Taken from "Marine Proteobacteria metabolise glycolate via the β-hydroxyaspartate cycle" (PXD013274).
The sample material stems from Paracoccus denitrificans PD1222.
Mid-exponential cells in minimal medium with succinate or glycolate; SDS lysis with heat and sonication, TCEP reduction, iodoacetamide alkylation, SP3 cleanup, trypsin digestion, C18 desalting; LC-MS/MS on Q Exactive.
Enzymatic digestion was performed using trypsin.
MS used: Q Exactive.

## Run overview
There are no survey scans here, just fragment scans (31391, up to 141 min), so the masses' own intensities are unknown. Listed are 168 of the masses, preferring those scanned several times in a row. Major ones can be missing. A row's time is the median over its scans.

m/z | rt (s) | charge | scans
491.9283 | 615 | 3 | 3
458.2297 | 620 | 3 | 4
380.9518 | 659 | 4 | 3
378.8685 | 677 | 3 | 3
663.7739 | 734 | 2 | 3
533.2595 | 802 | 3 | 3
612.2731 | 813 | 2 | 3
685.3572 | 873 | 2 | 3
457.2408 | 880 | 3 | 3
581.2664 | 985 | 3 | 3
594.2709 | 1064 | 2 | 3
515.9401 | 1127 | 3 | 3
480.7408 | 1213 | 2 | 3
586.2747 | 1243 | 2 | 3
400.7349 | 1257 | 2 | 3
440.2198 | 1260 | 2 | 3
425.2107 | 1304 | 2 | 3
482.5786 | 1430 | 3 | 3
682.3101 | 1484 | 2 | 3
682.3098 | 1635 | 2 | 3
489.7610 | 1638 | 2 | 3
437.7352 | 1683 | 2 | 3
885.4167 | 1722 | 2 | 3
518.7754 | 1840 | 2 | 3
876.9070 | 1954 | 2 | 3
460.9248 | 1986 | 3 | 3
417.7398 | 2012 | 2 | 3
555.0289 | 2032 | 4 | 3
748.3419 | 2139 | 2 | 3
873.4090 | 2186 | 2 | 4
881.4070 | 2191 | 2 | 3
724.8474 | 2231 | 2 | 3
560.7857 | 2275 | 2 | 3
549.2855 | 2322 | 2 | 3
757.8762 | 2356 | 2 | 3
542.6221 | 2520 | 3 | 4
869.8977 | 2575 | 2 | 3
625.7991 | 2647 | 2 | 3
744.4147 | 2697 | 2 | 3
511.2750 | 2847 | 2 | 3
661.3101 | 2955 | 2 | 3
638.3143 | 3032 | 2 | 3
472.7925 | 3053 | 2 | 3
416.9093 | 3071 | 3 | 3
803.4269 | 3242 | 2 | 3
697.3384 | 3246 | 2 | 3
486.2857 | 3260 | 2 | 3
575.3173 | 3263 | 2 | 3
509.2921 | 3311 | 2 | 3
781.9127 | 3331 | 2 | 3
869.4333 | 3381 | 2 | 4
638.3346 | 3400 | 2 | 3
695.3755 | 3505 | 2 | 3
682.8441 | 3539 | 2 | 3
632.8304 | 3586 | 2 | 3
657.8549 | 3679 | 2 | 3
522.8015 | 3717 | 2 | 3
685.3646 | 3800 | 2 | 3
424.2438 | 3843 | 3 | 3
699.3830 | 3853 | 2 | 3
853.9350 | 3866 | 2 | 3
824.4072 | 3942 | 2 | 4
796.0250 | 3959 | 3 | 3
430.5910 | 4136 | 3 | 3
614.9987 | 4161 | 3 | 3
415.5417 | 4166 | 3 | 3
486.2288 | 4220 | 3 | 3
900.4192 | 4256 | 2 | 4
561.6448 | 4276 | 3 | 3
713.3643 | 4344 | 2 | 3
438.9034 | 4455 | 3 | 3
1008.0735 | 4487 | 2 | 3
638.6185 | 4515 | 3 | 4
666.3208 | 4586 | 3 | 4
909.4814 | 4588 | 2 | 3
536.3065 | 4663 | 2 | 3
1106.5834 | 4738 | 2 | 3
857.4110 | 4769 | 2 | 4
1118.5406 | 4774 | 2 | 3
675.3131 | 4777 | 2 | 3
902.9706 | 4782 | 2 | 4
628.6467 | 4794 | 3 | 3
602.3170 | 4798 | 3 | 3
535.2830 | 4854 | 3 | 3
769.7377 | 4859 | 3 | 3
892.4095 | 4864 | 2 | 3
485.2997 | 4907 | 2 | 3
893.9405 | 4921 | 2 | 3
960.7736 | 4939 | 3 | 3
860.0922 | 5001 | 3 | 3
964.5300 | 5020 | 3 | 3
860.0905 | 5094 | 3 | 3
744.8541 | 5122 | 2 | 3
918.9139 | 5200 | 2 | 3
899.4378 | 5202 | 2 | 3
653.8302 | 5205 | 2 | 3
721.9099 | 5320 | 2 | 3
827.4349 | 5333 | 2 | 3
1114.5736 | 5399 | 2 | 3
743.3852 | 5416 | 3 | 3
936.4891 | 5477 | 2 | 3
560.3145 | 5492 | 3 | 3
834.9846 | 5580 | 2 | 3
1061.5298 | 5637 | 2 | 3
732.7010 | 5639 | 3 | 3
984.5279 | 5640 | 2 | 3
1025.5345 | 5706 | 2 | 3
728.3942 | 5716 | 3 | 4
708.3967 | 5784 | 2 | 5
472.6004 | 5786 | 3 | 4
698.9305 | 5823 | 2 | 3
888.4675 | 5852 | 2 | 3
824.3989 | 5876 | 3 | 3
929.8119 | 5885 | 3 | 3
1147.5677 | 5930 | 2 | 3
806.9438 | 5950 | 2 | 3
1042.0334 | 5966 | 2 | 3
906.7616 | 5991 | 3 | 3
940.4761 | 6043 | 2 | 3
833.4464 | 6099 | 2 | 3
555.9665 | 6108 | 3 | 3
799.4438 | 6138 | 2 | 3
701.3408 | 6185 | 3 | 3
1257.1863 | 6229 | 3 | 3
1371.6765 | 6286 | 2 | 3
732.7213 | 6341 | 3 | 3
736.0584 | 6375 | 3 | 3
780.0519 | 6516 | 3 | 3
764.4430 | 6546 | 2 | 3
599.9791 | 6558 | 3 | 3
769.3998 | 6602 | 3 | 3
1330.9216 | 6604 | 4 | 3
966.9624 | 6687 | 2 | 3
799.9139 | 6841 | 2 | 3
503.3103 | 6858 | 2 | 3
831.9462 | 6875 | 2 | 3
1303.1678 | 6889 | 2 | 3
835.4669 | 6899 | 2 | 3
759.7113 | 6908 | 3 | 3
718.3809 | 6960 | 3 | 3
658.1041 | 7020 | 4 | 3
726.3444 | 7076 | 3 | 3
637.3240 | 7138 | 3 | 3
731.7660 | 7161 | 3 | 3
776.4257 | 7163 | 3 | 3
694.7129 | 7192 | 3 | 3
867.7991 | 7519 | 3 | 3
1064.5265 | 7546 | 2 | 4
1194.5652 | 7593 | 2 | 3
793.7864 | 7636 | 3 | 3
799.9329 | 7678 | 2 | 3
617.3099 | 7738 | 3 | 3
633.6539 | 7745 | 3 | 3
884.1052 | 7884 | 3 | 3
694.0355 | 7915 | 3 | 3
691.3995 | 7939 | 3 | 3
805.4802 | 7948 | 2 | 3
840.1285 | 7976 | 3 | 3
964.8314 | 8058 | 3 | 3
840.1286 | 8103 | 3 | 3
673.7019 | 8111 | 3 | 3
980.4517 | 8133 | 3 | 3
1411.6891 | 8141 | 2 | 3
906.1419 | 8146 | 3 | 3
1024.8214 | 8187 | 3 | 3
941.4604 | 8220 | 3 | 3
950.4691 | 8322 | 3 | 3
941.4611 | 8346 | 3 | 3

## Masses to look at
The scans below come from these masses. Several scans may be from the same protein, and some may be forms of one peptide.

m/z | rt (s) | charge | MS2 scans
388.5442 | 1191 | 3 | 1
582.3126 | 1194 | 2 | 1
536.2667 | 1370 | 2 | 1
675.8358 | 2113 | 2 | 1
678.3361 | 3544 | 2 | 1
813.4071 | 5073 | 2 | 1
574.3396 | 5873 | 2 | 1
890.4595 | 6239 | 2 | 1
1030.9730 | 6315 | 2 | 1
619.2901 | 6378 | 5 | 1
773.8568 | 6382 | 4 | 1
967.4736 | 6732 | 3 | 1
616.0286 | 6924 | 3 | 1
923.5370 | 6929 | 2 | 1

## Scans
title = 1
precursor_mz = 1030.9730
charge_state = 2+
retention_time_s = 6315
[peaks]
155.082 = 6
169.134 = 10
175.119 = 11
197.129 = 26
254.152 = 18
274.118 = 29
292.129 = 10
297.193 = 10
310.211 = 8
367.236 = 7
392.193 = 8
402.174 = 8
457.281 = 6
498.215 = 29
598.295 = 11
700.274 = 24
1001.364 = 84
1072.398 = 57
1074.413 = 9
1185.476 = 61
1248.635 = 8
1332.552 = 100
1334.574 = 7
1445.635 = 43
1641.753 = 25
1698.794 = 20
Top candidate: GSFAGPVLFLAGEDSDYC(+57.02)R
Estimated probability: 99%
Other possibilities: none
Protein: Alpha/beta hydrolase fold protein (Pden_0918, A1B0I5)
Peak annotations: 155.08 [int(GP)] | 169.13 [int(PV-CO)] | 175.12 [y1] | 197.13 [int(PV)] | 254.15 [int(GPV)] | 274.12 [b3-H2O] | 292.13 [b3] | 310.21 [int(PVL)] | 367.24 [int(GPVL)] | 402.17 [b5-H2O] | 457.28 [int(PVLF)] | 498.22 [y3] | 598.30 [b7-H2O] | 700.27 [y5] | 1001.36 [y8] | 1072.40 [y9] | 1185.48 [y10] | 1332.55 [y11] | 1445.64 [y12] | 1641.75 [y14] | 1698.79 [y15]

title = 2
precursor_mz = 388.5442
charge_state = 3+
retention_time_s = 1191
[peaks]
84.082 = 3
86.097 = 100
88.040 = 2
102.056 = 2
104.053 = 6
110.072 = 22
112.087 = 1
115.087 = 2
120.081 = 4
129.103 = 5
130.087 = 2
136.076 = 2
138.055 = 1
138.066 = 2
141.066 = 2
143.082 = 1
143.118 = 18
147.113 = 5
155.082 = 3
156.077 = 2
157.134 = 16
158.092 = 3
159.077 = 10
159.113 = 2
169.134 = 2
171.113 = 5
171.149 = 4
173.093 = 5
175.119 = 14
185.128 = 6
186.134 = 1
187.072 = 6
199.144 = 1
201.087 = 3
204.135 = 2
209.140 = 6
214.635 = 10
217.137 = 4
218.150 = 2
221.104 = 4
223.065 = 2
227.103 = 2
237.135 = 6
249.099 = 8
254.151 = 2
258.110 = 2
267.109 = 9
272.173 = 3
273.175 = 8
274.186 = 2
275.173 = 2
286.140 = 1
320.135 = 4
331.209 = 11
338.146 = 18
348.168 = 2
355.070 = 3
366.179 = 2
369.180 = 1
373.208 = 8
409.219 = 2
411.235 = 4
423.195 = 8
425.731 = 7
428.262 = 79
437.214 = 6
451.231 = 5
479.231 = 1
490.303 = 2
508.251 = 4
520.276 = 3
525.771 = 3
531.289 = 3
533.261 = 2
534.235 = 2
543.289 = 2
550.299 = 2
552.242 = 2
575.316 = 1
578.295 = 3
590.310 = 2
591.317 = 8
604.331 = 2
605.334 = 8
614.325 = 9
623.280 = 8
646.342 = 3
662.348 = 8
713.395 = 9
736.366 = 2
Top candidate: LAEHVADPGVR
Estimated probability: 99%
Other possibilities: none
Protein: Alpha/beta hydrolase fold protein (Pden_0918, A1B0I5)
Peak annotations: 86.10 [imm L/I] | 88.04 [imm D] | 102.06 [imm E] | 110.07 [imm H] | 112.09 [imm R-NH3] | 143.12 [int(VA-CO)] | 155.08 [int(PG)] | 157.13 [a2] | 158.09 [y1-NH3] | 159.08 [int(AD-CO)] | 171.11 [int(VA)] | 173.09 [int(AE-CO)] | 175.12 [y1] | 185.13 [b2] | 186.13 [b2 13C] | 187.07 [int(AD)] | 201.09 [int(AE)] | 209.14 [int(HV-CO)] | 214.64 [y4²⁺] | 237.14 [int(HV)] | 249.10 [int(EH-H2O)] | 254.15 [int(PGV)] | 267.11 [int(EH)] | 274.19 [y2] | 286.14 [int(VAD)] | 320.14 [int(AEH-H2O)] | 331.21 [y3] | 338.15 [int(AEH)] | 348.17 [int(EHV-H2O)] | 366.18 [int(EHV)] | 369.18 [int(DPGV)] | 411.24 [y4-NH3] | 425.73 [y8²⁺] | 428.26 [y4] | 437.21 [int(AEHV)] | 451.23 [b4] | 525.77 [y10²⁺] | 543.29 [y5] | 550.30 [b5] | 614.33 [y6] | 713.40 [y7] | 736.37 [b7]

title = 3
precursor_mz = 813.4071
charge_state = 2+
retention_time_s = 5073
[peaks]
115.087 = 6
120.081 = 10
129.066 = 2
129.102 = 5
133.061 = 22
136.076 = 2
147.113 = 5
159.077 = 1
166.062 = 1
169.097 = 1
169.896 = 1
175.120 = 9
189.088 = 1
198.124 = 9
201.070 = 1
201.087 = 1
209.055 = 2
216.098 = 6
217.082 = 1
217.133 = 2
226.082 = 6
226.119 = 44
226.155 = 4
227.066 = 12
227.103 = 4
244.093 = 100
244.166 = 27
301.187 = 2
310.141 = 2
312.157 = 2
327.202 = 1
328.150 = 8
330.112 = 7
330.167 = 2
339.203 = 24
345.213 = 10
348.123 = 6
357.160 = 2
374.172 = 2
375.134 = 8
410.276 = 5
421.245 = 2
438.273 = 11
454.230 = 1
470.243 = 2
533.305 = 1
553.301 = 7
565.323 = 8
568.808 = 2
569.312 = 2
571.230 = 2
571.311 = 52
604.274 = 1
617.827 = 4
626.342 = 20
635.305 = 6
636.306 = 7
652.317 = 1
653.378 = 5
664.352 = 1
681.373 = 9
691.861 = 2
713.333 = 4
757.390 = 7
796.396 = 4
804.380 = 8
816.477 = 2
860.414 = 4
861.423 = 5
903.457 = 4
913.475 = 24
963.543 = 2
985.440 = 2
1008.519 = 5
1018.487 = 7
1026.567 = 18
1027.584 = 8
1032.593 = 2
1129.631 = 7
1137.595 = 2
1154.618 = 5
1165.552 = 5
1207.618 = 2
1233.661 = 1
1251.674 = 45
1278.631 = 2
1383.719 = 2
Top candidate: DQMPQLVGWPETPK
Estimated probability: 99%
Other possibilities: none
Protein: Alpha/beta hydrolase fold protein (Pden_0918, A1B0I5)
Peak annotations: 129.10 [y1-H2O] | 147.11 [y1] | 198.12 [int(PQ-CO)] | 216.10 [a2] | 226.08 [b2-H2O] | 226.12 [int(PQ)] | 226.16 [y2-H2O] | 227.07 [b2-NH3] | 227.10 [int(PE)] | 244.09 [b2] | 244.17 [y2] | 310.14 [int(PET-H2O)] | 327.20 [y3-H2O] | 328.15 [int(PET)] | 339.20 [int(PQL)] | 345.21 [y3] | 357.16 [int(QMP)] | 375.13 [b3] | 438.27 [int(PQLV)] | 470.24 [int(MPQL)] | 553.30 [y5-H2O] | 568.81 [y10-H2O²⁺] | 569.31 [y10-H2O²⁺ 13C] | 571.31 [y5] | 617.83 [y11-NH3²⁺] | 626.34 [y11²⁺] | 681.37 [int(PQLVGW)] | 691.86 [y12²⁺] | 713.33 [b6] | 757.39 [y6] | 796.40 [y7-H2O] | 913.48 [y8] | 1026.57 [y9] | 1137.60 [y10-NH3] | 1154.62 [y10] | 1233.66 [y11-H2O] | 1251.67 [y11]

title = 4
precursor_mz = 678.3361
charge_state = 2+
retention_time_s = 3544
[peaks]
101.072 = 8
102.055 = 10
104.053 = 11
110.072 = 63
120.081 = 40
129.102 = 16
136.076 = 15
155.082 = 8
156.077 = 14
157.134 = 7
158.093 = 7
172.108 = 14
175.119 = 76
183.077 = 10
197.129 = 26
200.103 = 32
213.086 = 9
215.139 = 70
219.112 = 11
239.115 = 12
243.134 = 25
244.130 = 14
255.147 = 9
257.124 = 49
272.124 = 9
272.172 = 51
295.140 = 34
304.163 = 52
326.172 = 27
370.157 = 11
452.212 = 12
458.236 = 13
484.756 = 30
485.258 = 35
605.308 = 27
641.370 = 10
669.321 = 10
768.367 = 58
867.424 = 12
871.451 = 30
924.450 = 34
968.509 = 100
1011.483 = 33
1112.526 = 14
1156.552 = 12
Top candidate: QAGMPPELLDER
Estimated probability: 95%
Other possibilities: none
Protein: Beta-lactamase domain protein (Pden_0433, A1AZ53)
Peak annotations: 101.07 [a1] | 102.06 [imm E] | 104.05 [imm M] | 158.09 [y1-NH3] | 172.11 [a2] | 175.12 [y1] | 183.08 [b2-NH3] | 200.10 [b2] | 215.14 [int(EL-CO)] | 239.12 [b3-H2O] | 243.13 [int(EL)] | 257.12 [b3] | 304.16 [y2] | 370.16 [b4-H2O] | 484.76 [y8²⁺] | 485.26 [y8²⁺ 13C] | 605.31 [y11-H2O²⁺] | 669.32 [precursor-H2O²⁺] | 871.45 [y7] | 968.51 [y8]

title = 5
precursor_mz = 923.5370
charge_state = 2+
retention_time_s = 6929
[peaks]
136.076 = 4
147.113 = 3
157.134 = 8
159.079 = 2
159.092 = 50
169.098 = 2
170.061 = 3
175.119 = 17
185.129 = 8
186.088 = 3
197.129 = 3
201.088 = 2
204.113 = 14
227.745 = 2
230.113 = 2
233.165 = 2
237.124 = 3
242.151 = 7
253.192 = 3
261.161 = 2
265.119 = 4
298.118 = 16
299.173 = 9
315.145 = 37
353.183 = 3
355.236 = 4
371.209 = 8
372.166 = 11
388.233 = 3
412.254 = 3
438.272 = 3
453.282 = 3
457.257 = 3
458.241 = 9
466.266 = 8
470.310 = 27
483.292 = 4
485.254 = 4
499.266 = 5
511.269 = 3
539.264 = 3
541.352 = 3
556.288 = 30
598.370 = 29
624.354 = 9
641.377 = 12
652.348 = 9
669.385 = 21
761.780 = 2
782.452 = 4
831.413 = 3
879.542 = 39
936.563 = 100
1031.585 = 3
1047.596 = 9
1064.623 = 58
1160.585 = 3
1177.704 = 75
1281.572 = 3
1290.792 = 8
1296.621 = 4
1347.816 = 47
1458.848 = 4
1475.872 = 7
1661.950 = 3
Top candidate: AIWQGILQGPLAGAPVVR
Estimated probability: 99%
Other possibilities: none
Protein: Beta-lactamase domain protein (Pden_0433, A1AZ53)
Peak annotations: 157.13 [a2] | 159.09 [imm W] | 169.10 [int(AP)] | 175.12 [y1] | 185.13 [b2] | 186.09 [int(QG)] | 197.13 [int(PV)] | 242.15 [int(LQ)] | 299.17 [int(QGI)] | 315.15 [int(WQ)] | 355.24 [int(ILQ)] | 371.21 [b3] | 372.17 [int(WQG)] | 412.25 [int(QGIL)] | 453.28 [y4-NH3] | 470.31 [y4] | 485.25 [int(IWQG)] | 499.27 [b4] | 539.26 [b5-NH3] | 541.35 [y5] | 556.29 [b5] | 598.37 [y6] | 652.35 [b6-NH3] | 782.45 [b7] | 879.54 [y9] | 936.56 [y10] | 1047.60 [y11-NH3] | 1064.62 [y11] | 1177.70 [y12] | 1290.79 [y13] | 1347.82 [y14] | 1458.85 [y15-NH3] | 1475.87 [y15] | 1661.95 [y16]

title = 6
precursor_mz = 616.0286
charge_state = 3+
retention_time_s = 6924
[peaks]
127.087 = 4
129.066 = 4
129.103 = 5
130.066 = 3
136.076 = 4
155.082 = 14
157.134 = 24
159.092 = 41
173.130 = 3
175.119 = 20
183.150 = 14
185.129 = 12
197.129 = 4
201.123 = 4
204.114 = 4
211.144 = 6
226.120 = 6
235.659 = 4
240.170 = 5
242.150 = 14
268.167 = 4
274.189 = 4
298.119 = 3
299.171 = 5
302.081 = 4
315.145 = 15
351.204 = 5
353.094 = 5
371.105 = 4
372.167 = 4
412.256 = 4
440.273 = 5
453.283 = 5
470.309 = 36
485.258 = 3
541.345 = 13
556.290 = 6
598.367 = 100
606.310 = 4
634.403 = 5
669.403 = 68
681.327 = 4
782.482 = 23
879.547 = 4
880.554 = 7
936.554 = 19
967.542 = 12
Same neutral mass as scan 5, in a different charge state and at about the same time. The peaks in common include scan 5's b2, b5, y1, y4, y5, y6, y9 and y10.
Top candidate: AIWQGILQGPLAGAPVVR
Estimated probability: 99%
Other possibilities: none
Protein: Beta-lactamase domain protein (Pden_0433, A1AZ53)
Peak annotations: 127.09 [int(GP-CO)] | 129.07 [int(AG)] | 155.08 [int(GP)] | 157.13 [a2] | 159.09 [imm W] | 175.12 [y1] | 183.15 [int(PL-CO)] | 185.13 [b2] | 197.13 [int(PV)] | 211.14 [int(PL)] | 226.12 [int(GAP)] | 235.66 [y4²⁺] | 242.15 [int(LQ)] | 268.17 [int(GPL)] | 274.19 [y2] | 299.17 [int(QGI)] | 315.15 [int(WQ)] | 372.17 [int(WQG)] | 412.26 [int(QGIL)] | 440.27 [y9²⁺] | 453.28 [y4-NH3] | 470.31 [y4] | 541.35 [y5] | 556.29 [b5] | 598.37 [y6] | 669.40 [y7] | 782.48 [y8] | 879.55 [y9] | 936.55 [y10] | 967.54 [b9]

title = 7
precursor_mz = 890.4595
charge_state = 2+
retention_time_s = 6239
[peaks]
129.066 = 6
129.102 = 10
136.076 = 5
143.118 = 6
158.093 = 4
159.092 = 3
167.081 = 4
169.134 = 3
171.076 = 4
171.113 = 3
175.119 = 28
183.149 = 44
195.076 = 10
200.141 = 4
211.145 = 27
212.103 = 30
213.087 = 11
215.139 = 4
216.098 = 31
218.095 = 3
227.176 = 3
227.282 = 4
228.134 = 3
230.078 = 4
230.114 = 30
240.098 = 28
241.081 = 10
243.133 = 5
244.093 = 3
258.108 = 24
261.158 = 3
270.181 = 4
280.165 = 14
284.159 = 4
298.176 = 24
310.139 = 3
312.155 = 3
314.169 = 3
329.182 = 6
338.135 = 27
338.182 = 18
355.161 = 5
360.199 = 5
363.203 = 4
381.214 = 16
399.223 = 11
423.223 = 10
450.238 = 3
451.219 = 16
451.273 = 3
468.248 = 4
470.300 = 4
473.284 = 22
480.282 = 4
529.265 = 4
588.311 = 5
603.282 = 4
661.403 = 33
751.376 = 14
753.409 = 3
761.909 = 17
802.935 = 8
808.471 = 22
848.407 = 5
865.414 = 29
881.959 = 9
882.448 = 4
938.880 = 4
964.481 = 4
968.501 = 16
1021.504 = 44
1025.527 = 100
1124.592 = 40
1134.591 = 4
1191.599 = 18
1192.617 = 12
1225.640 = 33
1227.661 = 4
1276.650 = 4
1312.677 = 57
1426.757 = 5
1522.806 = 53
Top candidate: QEPLSTVGC(+57.02)FPLLYR
Estimated probability: 99%
Other possibilities: none
Protein: Beta-lactamase domain protein (Pden_0433, A1AZ53)
Peak annotations: 136.08 [imm Y] | 158.09 [y1-NH3] | 175.12 [y1] | 183.15 [int(PL-CO)] | 211.15 [int(PL)] | 227.18 [int(LL)] | 230.11 [a2] | 240.10 [b2-H2O] | 241.08 [b2-NH3] | 258.11 [b2] | 280.17 [int(PLS-H2O)] | 298.18 [int(PLS)] | 338.14 [b3-NH3] | 338.18 [y2] | 355.16 [b3] | 399.22 [int(PLST)] | 450.24 [b4-H2O] | 451.22 [b4-NH3] | 468.25 [b4] | 661.40 [y5] | 761.91 [y13²⁺] | 808.47 [y6] | 968.50 [y7] | 1025.53 [y8] | 1124.59 [y9] | 1225.64 [y10] | 1312.68 [y11] | 1522.81 [y13]
Further peaks fit a co-eluting peptide: TNLEAYIANNDRDSNETDNAFGIGVNYDLGGAR, 4+, precursor 890.66. Ions: 216.10 [b2] | 329.18 [b3] | 360.20 [y4] | 473.28 [y5] | 529.27 [b5] | 588.31 [y6] | 751.38 [y7] | 865.41 [y8] | 964.48 [y9] | 1021.50 [y10] | 1134.59 [y11]

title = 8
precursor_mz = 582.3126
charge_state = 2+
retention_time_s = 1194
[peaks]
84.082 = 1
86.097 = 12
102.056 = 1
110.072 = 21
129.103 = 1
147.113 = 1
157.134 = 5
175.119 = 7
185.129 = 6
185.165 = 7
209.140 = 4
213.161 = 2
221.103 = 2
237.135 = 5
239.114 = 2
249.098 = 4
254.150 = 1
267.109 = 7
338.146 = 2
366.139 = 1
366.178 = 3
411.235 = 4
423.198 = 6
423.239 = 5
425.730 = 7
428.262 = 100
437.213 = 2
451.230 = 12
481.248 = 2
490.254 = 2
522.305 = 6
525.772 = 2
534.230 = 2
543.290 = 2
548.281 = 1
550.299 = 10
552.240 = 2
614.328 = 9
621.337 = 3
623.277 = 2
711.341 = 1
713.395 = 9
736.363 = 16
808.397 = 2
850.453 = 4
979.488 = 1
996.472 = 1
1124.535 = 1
The same neutral mass as scan 2, at another charge and at about the same time. The peaks in common include scan 2's b7, y1, y4, y5, y6, y7, y8²⁺ and y10²⁺.
Top candidate: LAEHVADPGVR
Estimated probability: 99%
Other possibilities: none
Protein: Alpha/beta hydrolase fold protein (Pden_0918, A1B0I5)
Peak annotations: 86.10 [imm L/I] | 102.06 [imm E] | 110.07 [imm H] | 157.13 [a2] | 175.12 [y1] | 185.13 [b2] | 209.14 [int(HV-CO)] | 237.14 [int(HV)] | 239.11 [int(EH-CO)] | 249.10 [int(EH-H2O)] | 254.15 [int(PGV)] | 267.11 [int(EH)] | 338.15 [int(AEH)] | 366.18 [int(EHV)] | 411.24 [y4-NH3] | 423.20 [int(HVAD)] | 423.24 [a4] | 425.73 [y8²⁺] | 428.26 [y4] | 437.21 [int(AEHV)] | 451.23 [b4] | 481.25 [y9-H2O²⁺] | 490.25 [y9²⁺] | 522.31 [a5] | 525.77 [y10²⁺] | 543.29 [y5] | 550.30 [b5] | 614.33 [y6] | 621.34 [b6] | 713.40 [y7] | 736.36 [b7] | 850.45 [y8] | 979.49 [y9]

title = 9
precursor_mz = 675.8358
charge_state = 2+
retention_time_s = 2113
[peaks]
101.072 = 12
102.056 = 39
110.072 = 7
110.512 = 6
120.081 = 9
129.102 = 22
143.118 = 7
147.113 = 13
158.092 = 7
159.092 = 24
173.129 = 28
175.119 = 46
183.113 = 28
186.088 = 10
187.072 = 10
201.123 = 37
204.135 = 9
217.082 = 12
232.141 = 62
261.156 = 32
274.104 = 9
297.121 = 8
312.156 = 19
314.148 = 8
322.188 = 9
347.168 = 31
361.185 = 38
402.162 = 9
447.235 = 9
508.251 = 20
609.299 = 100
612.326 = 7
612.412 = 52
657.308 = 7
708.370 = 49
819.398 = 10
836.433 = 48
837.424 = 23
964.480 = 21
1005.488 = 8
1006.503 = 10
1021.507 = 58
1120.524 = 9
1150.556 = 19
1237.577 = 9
Top candidate: LSEGQQVTFGER
Estimated probability: 99%
Other possibilities: none
Protein: Beta-lactamase domain protein (Pden_0433, A1AZ53)
Peak annotations: 101.07 [imm Q] | 102.06 [imm E] | 120.08 [imm F] | 158.09 [y1-NH3] | 173.13 [a2] | 175.12 [y1] | 183.11 [b2-H2O] | 186.09 [int(GQ)] | 187.07 [int(EG)] | 201.12 [b2] | 217.08 [int(SE)] | 274.10 [int(SEG)] | 312.16 [b3-H2O] | 314.15 [int(GQQ)] | 361.19 [y3] | 402.16 [int(SEGQ)] | 508.25 [y4] | 609.30 [y5] | 708.37 [y6] | 819.40 [y7-NH3] | 836.43 [y7] | 964.48 [y8] | 1021.51 [y9] | 1150.56 [y10] | 1237.58 [y11]

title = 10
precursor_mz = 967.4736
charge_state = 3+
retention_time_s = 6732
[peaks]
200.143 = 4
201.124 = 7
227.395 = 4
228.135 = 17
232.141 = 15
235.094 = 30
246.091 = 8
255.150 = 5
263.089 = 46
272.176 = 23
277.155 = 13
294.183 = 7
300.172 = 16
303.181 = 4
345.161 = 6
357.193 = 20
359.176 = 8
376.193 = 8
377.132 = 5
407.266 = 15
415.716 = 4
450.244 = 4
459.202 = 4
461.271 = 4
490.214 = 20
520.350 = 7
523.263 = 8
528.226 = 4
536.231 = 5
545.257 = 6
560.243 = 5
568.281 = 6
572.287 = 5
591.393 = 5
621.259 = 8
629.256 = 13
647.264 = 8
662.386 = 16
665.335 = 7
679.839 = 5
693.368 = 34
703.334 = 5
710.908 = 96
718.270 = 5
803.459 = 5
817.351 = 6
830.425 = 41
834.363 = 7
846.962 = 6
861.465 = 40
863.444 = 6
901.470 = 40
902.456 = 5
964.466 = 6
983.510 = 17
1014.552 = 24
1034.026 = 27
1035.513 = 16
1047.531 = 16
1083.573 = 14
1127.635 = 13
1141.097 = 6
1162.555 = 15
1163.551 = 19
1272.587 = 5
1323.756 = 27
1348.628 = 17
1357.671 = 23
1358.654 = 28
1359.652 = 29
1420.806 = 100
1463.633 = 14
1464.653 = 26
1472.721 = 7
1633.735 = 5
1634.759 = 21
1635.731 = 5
Top candidate: MMLNMNVTGTDSGQPPVLLAHGLFGSGR
Estimated probability: 90%
Other possibilities: none
Protein: Alpha/beta hydrolase fold protein (Pden_0918, A1B0I5)
Peak annotations: 201.12 [int(VT)] | 228.14 [int(LN)] | 232.14 [y2] | 235.09 [a2] | 246.09 [int(NM)] | 263.09 [b2] | 294.18 [int(PPV)] | 345.16 [int(MNV)] | 359.18 [int(MLN)] | 376.19 [y4] | 407.27 [int(PPVL)] | 415.72 [y8²⁺] | 459.20 [int(NMNV)] | 490.21 [b4] | 520.35 [int(PPVLL)] | 523.26 [y5] | 621.26 [b5] | 662.39 [y13²⁺] | 693.37 [y7] | 710.91 [y14²⁺] | 718.27 [b6-NH3] | 803.46 [y16²⁺] | 817.35 [b7-NH3] | 830.43 [y8] | 834.36 [b7] | 846.96 [y17²⁺] | 901.47 [y9] | 983.51 [y20²⁺] | 1014.55 [y10] | 1034.03 [y21²⁺] | 1083.57 [y22²⁺] | 1127.64 [y11] | 1323.76 [y13] | 1420.81 [y14]
Further peaks fit a co-eluting peptide: WLGLDWDGEPVSQFAGR, 2+, precursor 966.96. Ions: 300.17 [b2] | 303.18 [y3] | 357.19 [b3] | 450.24 [y4] | 665.34 [y6] | 861.47 [y8] | 1047.53 [y10] | 1162.56 [y11] | 1348.63 [y12]

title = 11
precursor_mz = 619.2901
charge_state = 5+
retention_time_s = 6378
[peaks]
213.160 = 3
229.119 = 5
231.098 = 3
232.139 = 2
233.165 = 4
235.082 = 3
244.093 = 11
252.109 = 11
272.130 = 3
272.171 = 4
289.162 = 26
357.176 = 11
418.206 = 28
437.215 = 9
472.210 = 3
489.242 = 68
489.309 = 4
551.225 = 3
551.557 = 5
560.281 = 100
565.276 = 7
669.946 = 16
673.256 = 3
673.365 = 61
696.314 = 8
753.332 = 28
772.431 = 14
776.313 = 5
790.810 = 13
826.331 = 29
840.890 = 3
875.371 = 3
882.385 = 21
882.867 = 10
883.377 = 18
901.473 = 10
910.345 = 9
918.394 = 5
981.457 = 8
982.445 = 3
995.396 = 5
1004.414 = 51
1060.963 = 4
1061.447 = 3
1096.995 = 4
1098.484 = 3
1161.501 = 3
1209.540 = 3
Top candidate: NHGDSFHDPDHSYAALAGDLAEVIAAEGGR
Estimated probability: 99%
Other possibilities: none
Protein: Alpha/beta hydrolase fold protein (Pden_0918, A1B0I5)
Peak annotations: 213.16 [int(VI)] | 229.12 [int(DL)] | 232.14 [y2] | 235.08 [b2-NH3] | 244.09 [int(AGD)] | 252.11 [b2] | 272.13 [y6-NH3²⁺] | 289.16 [y3] | 357.18 [int(LAGD)] | 418.21 [y4] | 472.21 [y5-NH3] | 489.24 [y5] | 551.23 [b15³⁺] | 551.56 [b15³⁺ 13C] | 560.28 [y6] | 669.95 [b19³⁺] | 673.37 [y7] | 772.43 [y8] | 790.81 [b14²⁺] | 826.33 [b15²⁺] | 882.87 [b16²⁺] | 901.47 [y9] | 910.35 [b8] | 918.39 [b17²⁺] | 1004.41 [b19²⁺] | 1060.96 [b20²⁺]

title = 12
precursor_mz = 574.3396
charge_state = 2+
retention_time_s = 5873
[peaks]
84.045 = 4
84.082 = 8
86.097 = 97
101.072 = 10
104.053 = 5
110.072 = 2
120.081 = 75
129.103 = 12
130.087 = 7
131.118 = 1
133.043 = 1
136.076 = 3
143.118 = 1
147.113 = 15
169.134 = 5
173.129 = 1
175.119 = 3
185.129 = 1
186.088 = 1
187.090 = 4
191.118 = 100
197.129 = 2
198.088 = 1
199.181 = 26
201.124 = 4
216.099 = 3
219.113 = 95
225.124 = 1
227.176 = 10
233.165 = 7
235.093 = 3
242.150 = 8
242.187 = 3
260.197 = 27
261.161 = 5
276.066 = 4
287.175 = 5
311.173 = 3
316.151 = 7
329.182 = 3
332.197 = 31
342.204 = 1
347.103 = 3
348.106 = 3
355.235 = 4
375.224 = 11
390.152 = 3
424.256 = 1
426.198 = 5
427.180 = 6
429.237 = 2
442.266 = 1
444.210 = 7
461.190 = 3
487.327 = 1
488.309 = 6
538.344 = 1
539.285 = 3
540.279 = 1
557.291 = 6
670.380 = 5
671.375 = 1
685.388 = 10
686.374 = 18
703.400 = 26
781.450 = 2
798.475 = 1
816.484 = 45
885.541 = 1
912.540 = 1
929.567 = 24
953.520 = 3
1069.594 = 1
Top candidate: AFLLQSLDLK
Estimated probability: 99%
Other possibilities: none
Protein: Alpha/beta hydrolase fold protein (Pden_0918, A1B0I5)
Peak annotations: 84.05 [imm Q-NH3] | 84.08 [imm K-NH3] | 86.10 [imm L/I] | 101.07 [imm Q] | 120.08 [imm F] | 129.10 [y1-H2O] | 130.09 [y1-NH3] | 147.11 [y1] | 173.13 [int(SL-CO)] | 191.12 [a2] | 198.09 [int(QS-H2O)] | 199.18 [int(LL-CO)] | 201.12 [int(SL)] | 216.10 [int(QS)] | 219.11 [b2] | 227.18 [int(LL)] | 233.17 [int(FL-CO)] | 242.15 [int(LQ)] | 242.19 [y2-H2O] | 260.20 [y2] | 261.16 [int(FL)] | 311.17 [int(LQS-H2O)] | 316.15 [int(SLD)] | 329.18 [int(LQS)] | 332.20 [b3] | 342.20 [int(LDL)] | 355.24 [int(LLQ)] | 375.22 [y3] | 429.24 [int(SLDL)] | 442.27 [int(LLQS)] | 444.21 [int(QSLD)] | 488.31 [y4] | 685.39 [y6-H2O] | 686.37 [y6-NH3] | 703.40 [y6] | 798.48 [y7-H2O] | 816.48 [y7] | 912.54 [y8-NH3] | 929.57 [y8]

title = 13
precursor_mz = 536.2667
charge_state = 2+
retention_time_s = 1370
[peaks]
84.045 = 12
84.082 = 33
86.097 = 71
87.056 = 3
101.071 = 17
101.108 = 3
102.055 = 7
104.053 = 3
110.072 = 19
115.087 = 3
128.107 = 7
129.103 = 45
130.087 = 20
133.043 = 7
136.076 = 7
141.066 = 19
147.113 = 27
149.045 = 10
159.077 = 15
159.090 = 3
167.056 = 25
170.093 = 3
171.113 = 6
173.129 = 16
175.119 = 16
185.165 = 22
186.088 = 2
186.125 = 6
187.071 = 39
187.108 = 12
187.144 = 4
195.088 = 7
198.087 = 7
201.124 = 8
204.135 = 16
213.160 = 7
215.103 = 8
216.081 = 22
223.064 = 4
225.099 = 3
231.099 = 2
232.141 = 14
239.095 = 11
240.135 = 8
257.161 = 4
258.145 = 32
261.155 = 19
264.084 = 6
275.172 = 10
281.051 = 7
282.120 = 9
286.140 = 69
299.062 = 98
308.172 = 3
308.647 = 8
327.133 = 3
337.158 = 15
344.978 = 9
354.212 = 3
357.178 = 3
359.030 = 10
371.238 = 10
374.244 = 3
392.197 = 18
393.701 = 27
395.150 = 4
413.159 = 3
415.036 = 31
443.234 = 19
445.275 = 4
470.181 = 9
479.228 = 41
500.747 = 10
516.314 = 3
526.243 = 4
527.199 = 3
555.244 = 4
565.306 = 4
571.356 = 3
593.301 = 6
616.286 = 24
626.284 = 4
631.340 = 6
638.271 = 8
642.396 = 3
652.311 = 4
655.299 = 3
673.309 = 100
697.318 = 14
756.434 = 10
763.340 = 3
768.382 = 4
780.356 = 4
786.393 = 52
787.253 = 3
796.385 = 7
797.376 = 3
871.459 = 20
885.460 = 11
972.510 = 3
Top candidate: ADVLGHSMGGK
Estimated probability: 99%
Other possibilities: none
Protein: Alpha/beta hydrolase fold protein (Pden_0918, A1B0I5)
Peak annotations: 84.08 [imm K-NH3] | 86.10 [imm L/I] | 101.11 [imm K] | 104.05 [imm M] | 110.07 [imm H] | 129.10 [y1-H2O] | 130.09 [y1-NH3] | 147.11 [y1] | 159.08 [a2] | 171.11 [int(LG)] | 185.17 [int(VL-CO)] | 186.13 [y2-H2O] | 187.07 [b2] | 187.11 [y2-NH3] | 195.09 [int(GH)] | 204.14 [y2] | 213.16 [int(VL)] | 215.10 [int(DV)] | 225.10 [int(HS)] | 258.15 [a3] | 261.16 [y3] | 282.12 [int(GHS)] | 286.14 [b3] | 308.17 [int(LGH)] | 308.65 [y6²⁺] | 337.16 [y7²⁺] | 392.20 [y4] | 393.70 [y8²⁺] | 413.16 [int(GHSM)] | 443.23 [y9²⁺] | 479.23 [y5] | 500.75 [y10²⁺] | 565.31 [a6] | 593.30 [b6] | 616.29 [y6] | 655.30 [y7-H2O] | 673.31 [y7] | 768.38 [y8-H2O] | 786.39 [y8] | 885.46 [y9]

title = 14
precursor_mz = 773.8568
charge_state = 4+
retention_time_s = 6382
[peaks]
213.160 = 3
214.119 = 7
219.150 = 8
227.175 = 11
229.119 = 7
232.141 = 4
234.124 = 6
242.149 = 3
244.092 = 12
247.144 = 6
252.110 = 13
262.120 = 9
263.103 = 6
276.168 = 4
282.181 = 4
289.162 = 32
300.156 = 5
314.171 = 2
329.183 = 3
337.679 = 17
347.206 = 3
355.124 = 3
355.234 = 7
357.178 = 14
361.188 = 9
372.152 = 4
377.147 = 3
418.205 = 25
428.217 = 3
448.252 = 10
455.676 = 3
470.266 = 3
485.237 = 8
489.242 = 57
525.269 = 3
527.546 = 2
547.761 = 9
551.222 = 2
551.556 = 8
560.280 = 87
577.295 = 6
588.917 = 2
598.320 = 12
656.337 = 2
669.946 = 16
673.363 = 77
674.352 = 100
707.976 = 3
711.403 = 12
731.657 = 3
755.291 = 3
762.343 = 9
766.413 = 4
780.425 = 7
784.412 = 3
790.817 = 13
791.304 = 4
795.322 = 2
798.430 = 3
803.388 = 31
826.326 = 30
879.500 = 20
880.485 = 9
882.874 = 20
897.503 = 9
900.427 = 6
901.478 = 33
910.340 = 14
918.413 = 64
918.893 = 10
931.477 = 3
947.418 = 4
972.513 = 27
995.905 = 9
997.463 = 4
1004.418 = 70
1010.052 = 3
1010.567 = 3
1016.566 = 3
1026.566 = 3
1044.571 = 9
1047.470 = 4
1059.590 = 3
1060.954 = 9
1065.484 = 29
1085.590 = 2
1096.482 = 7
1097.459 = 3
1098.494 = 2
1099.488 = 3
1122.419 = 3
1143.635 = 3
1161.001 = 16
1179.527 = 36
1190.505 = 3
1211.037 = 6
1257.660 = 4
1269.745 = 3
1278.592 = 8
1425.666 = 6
Same neutral mass as scan 11, at another charge and at about the same time. Shared peaks include that scan's b20²⁺, y2, y3, y4, y5, y6, y7 and y9.
Top candidate: NHGDSFHDPDHSYAALAGDLAEVIAAEGGR
Estimated probability: 99%
Other possibilities: none
Protein: Alpha/beta hydrolase fold protein (Pden_0918, A1B0I5)
Peak annotations: 213.16 [int(VI)] | 229.12 [int(DL)] | 232.14 [y2] | 242.15 [int(LAG)] | 244.09 [int(AGD)] | 252.11 [b2] | 289.16 [y3] | 300.16 [int(DLA)] | 314.17 [int(LAE)] | 357.18 [int(LAGD)] | 418.21 [y4] | 455.68 [b8²⁺] | 489.24 [y5] | 527.55 [b14³⁺] | 551.22 [b15³⁺] | 560.28 [y6] | 588.92 [b16³⁺] | 656.34 [y7-NH3] | 669.95 [b19³⁺] | 673.36 [y7] | 755.29 [b13²⁺] | 790.82 [b14²⁺] | 795.32 [b7] | 826.33 [b15²⁺] | 882.87 [b16²⁺] | 901.48 [y9] | 910.34 [b8] | 972.51 [y10] | 995.91 [b19-NH3²⁺] | 1004.42 [b19²⁺] | 1060.95 [b20²⁺] | 1085.59 [y11] | 1096.48 [b21²⁺] | 1122.42 [b10] | 1161.00 [b22²⁺] | 1257.66 [y13]
Further peaks fit a co-eluting peptide: IIQDQLSVFVNFDEPETATR, 3+, precursor 774.72. Ions: 227.18 [b2] | 276.17 [y2] | 347.21 [y3] | 355.23 [b3] | 448.25 [y4] | 577.30 [y5] | 598.32 [b5] | 674.35 [y6] | 711.40 [b6] | 803.39 [y7] | 897.50 [b8] | 918.41 [y8] | 1044.57 [b9] | 1065.48 [y9] | 1143.64 [b10] | 1179.53 [y10] | 1278.59 [y11] | 1425.67 [y12]

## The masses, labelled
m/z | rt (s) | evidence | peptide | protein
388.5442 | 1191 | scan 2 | LAEHVADPGVR | Alpha/beta hydrolase fold protein (A1B0I5)
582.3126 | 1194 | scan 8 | LAEHVADPGVR | Alpha/beta hydrolase fold protein (A1B0I5)
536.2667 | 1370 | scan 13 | ADVLGHSMGGK | Alpha/beta hydrolase fold protein (A1B0I5)
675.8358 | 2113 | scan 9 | LSEGQQVTFGER | Beta-lactamase domain protein (A1AZ53)
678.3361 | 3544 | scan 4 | QAGMPPELLDER | Beta-lactamase domain protein (A1AZ53)
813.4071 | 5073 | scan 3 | DQMPQLVGWPETPK | Alpha/beta hydrolase fold protein (A1B0I5)
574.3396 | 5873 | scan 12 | AFLLQSLDLK | Alpha/beta hydrolase fold protein (A1B0I5)
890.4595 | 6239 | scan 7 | QEPLSTVGC(+57.02)FPLLYR | Beta-lactamase domain protein (A1AZ53)
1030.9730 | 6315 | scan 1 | GSFAGPVLFLAGEDSDYC(+57.02)R | Alpha/beta hydrolase fold protein (A1B0I5)
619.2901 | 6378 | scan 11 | NHGDSFHDPDHSYAALAGDLAEVIAAEGGR | Alpha/beta hydrolase fold protein (A1B0I5)
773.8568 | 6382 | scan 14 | NHGDSFHDPDHSYAALAGDLAEVIAAEGGR | Alpha/beta hydrolase fold protein (A1B0I5)
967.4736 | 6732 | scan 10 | MMLNMNVTGTDSGQPPVLLAHGLFGSGR | Alpha/beta hydrolase fold protein (A1B0I5)
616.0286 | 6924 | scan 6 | AIWQGILQGPLAGAPVVR | Beta-lactamase domain protein (A1AZ53)
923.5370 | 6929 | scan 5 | AIWQGILQGPLAGAPVVR | Beta-lactamase domain protein (A1AZ53)

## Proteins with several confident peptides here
- Scans 1, 2, 3, 8, 10, 11, 12, 13 and 14: 7 peptides of Alpha/beta hydrolase fold protein (Pden_0918, A1B0I5). These scans cover residues 1-28, 50-90, 145-165 and 180-212 of its 255 residues.
- Scans 4, 5, 6, 7 and 9: 4 peptides of Beta-lactamase domain protein (Pden_0433, A1AZ53). These scans cover residues 61-78, 133-144, 166-177 and 283-297 of its 340 residues.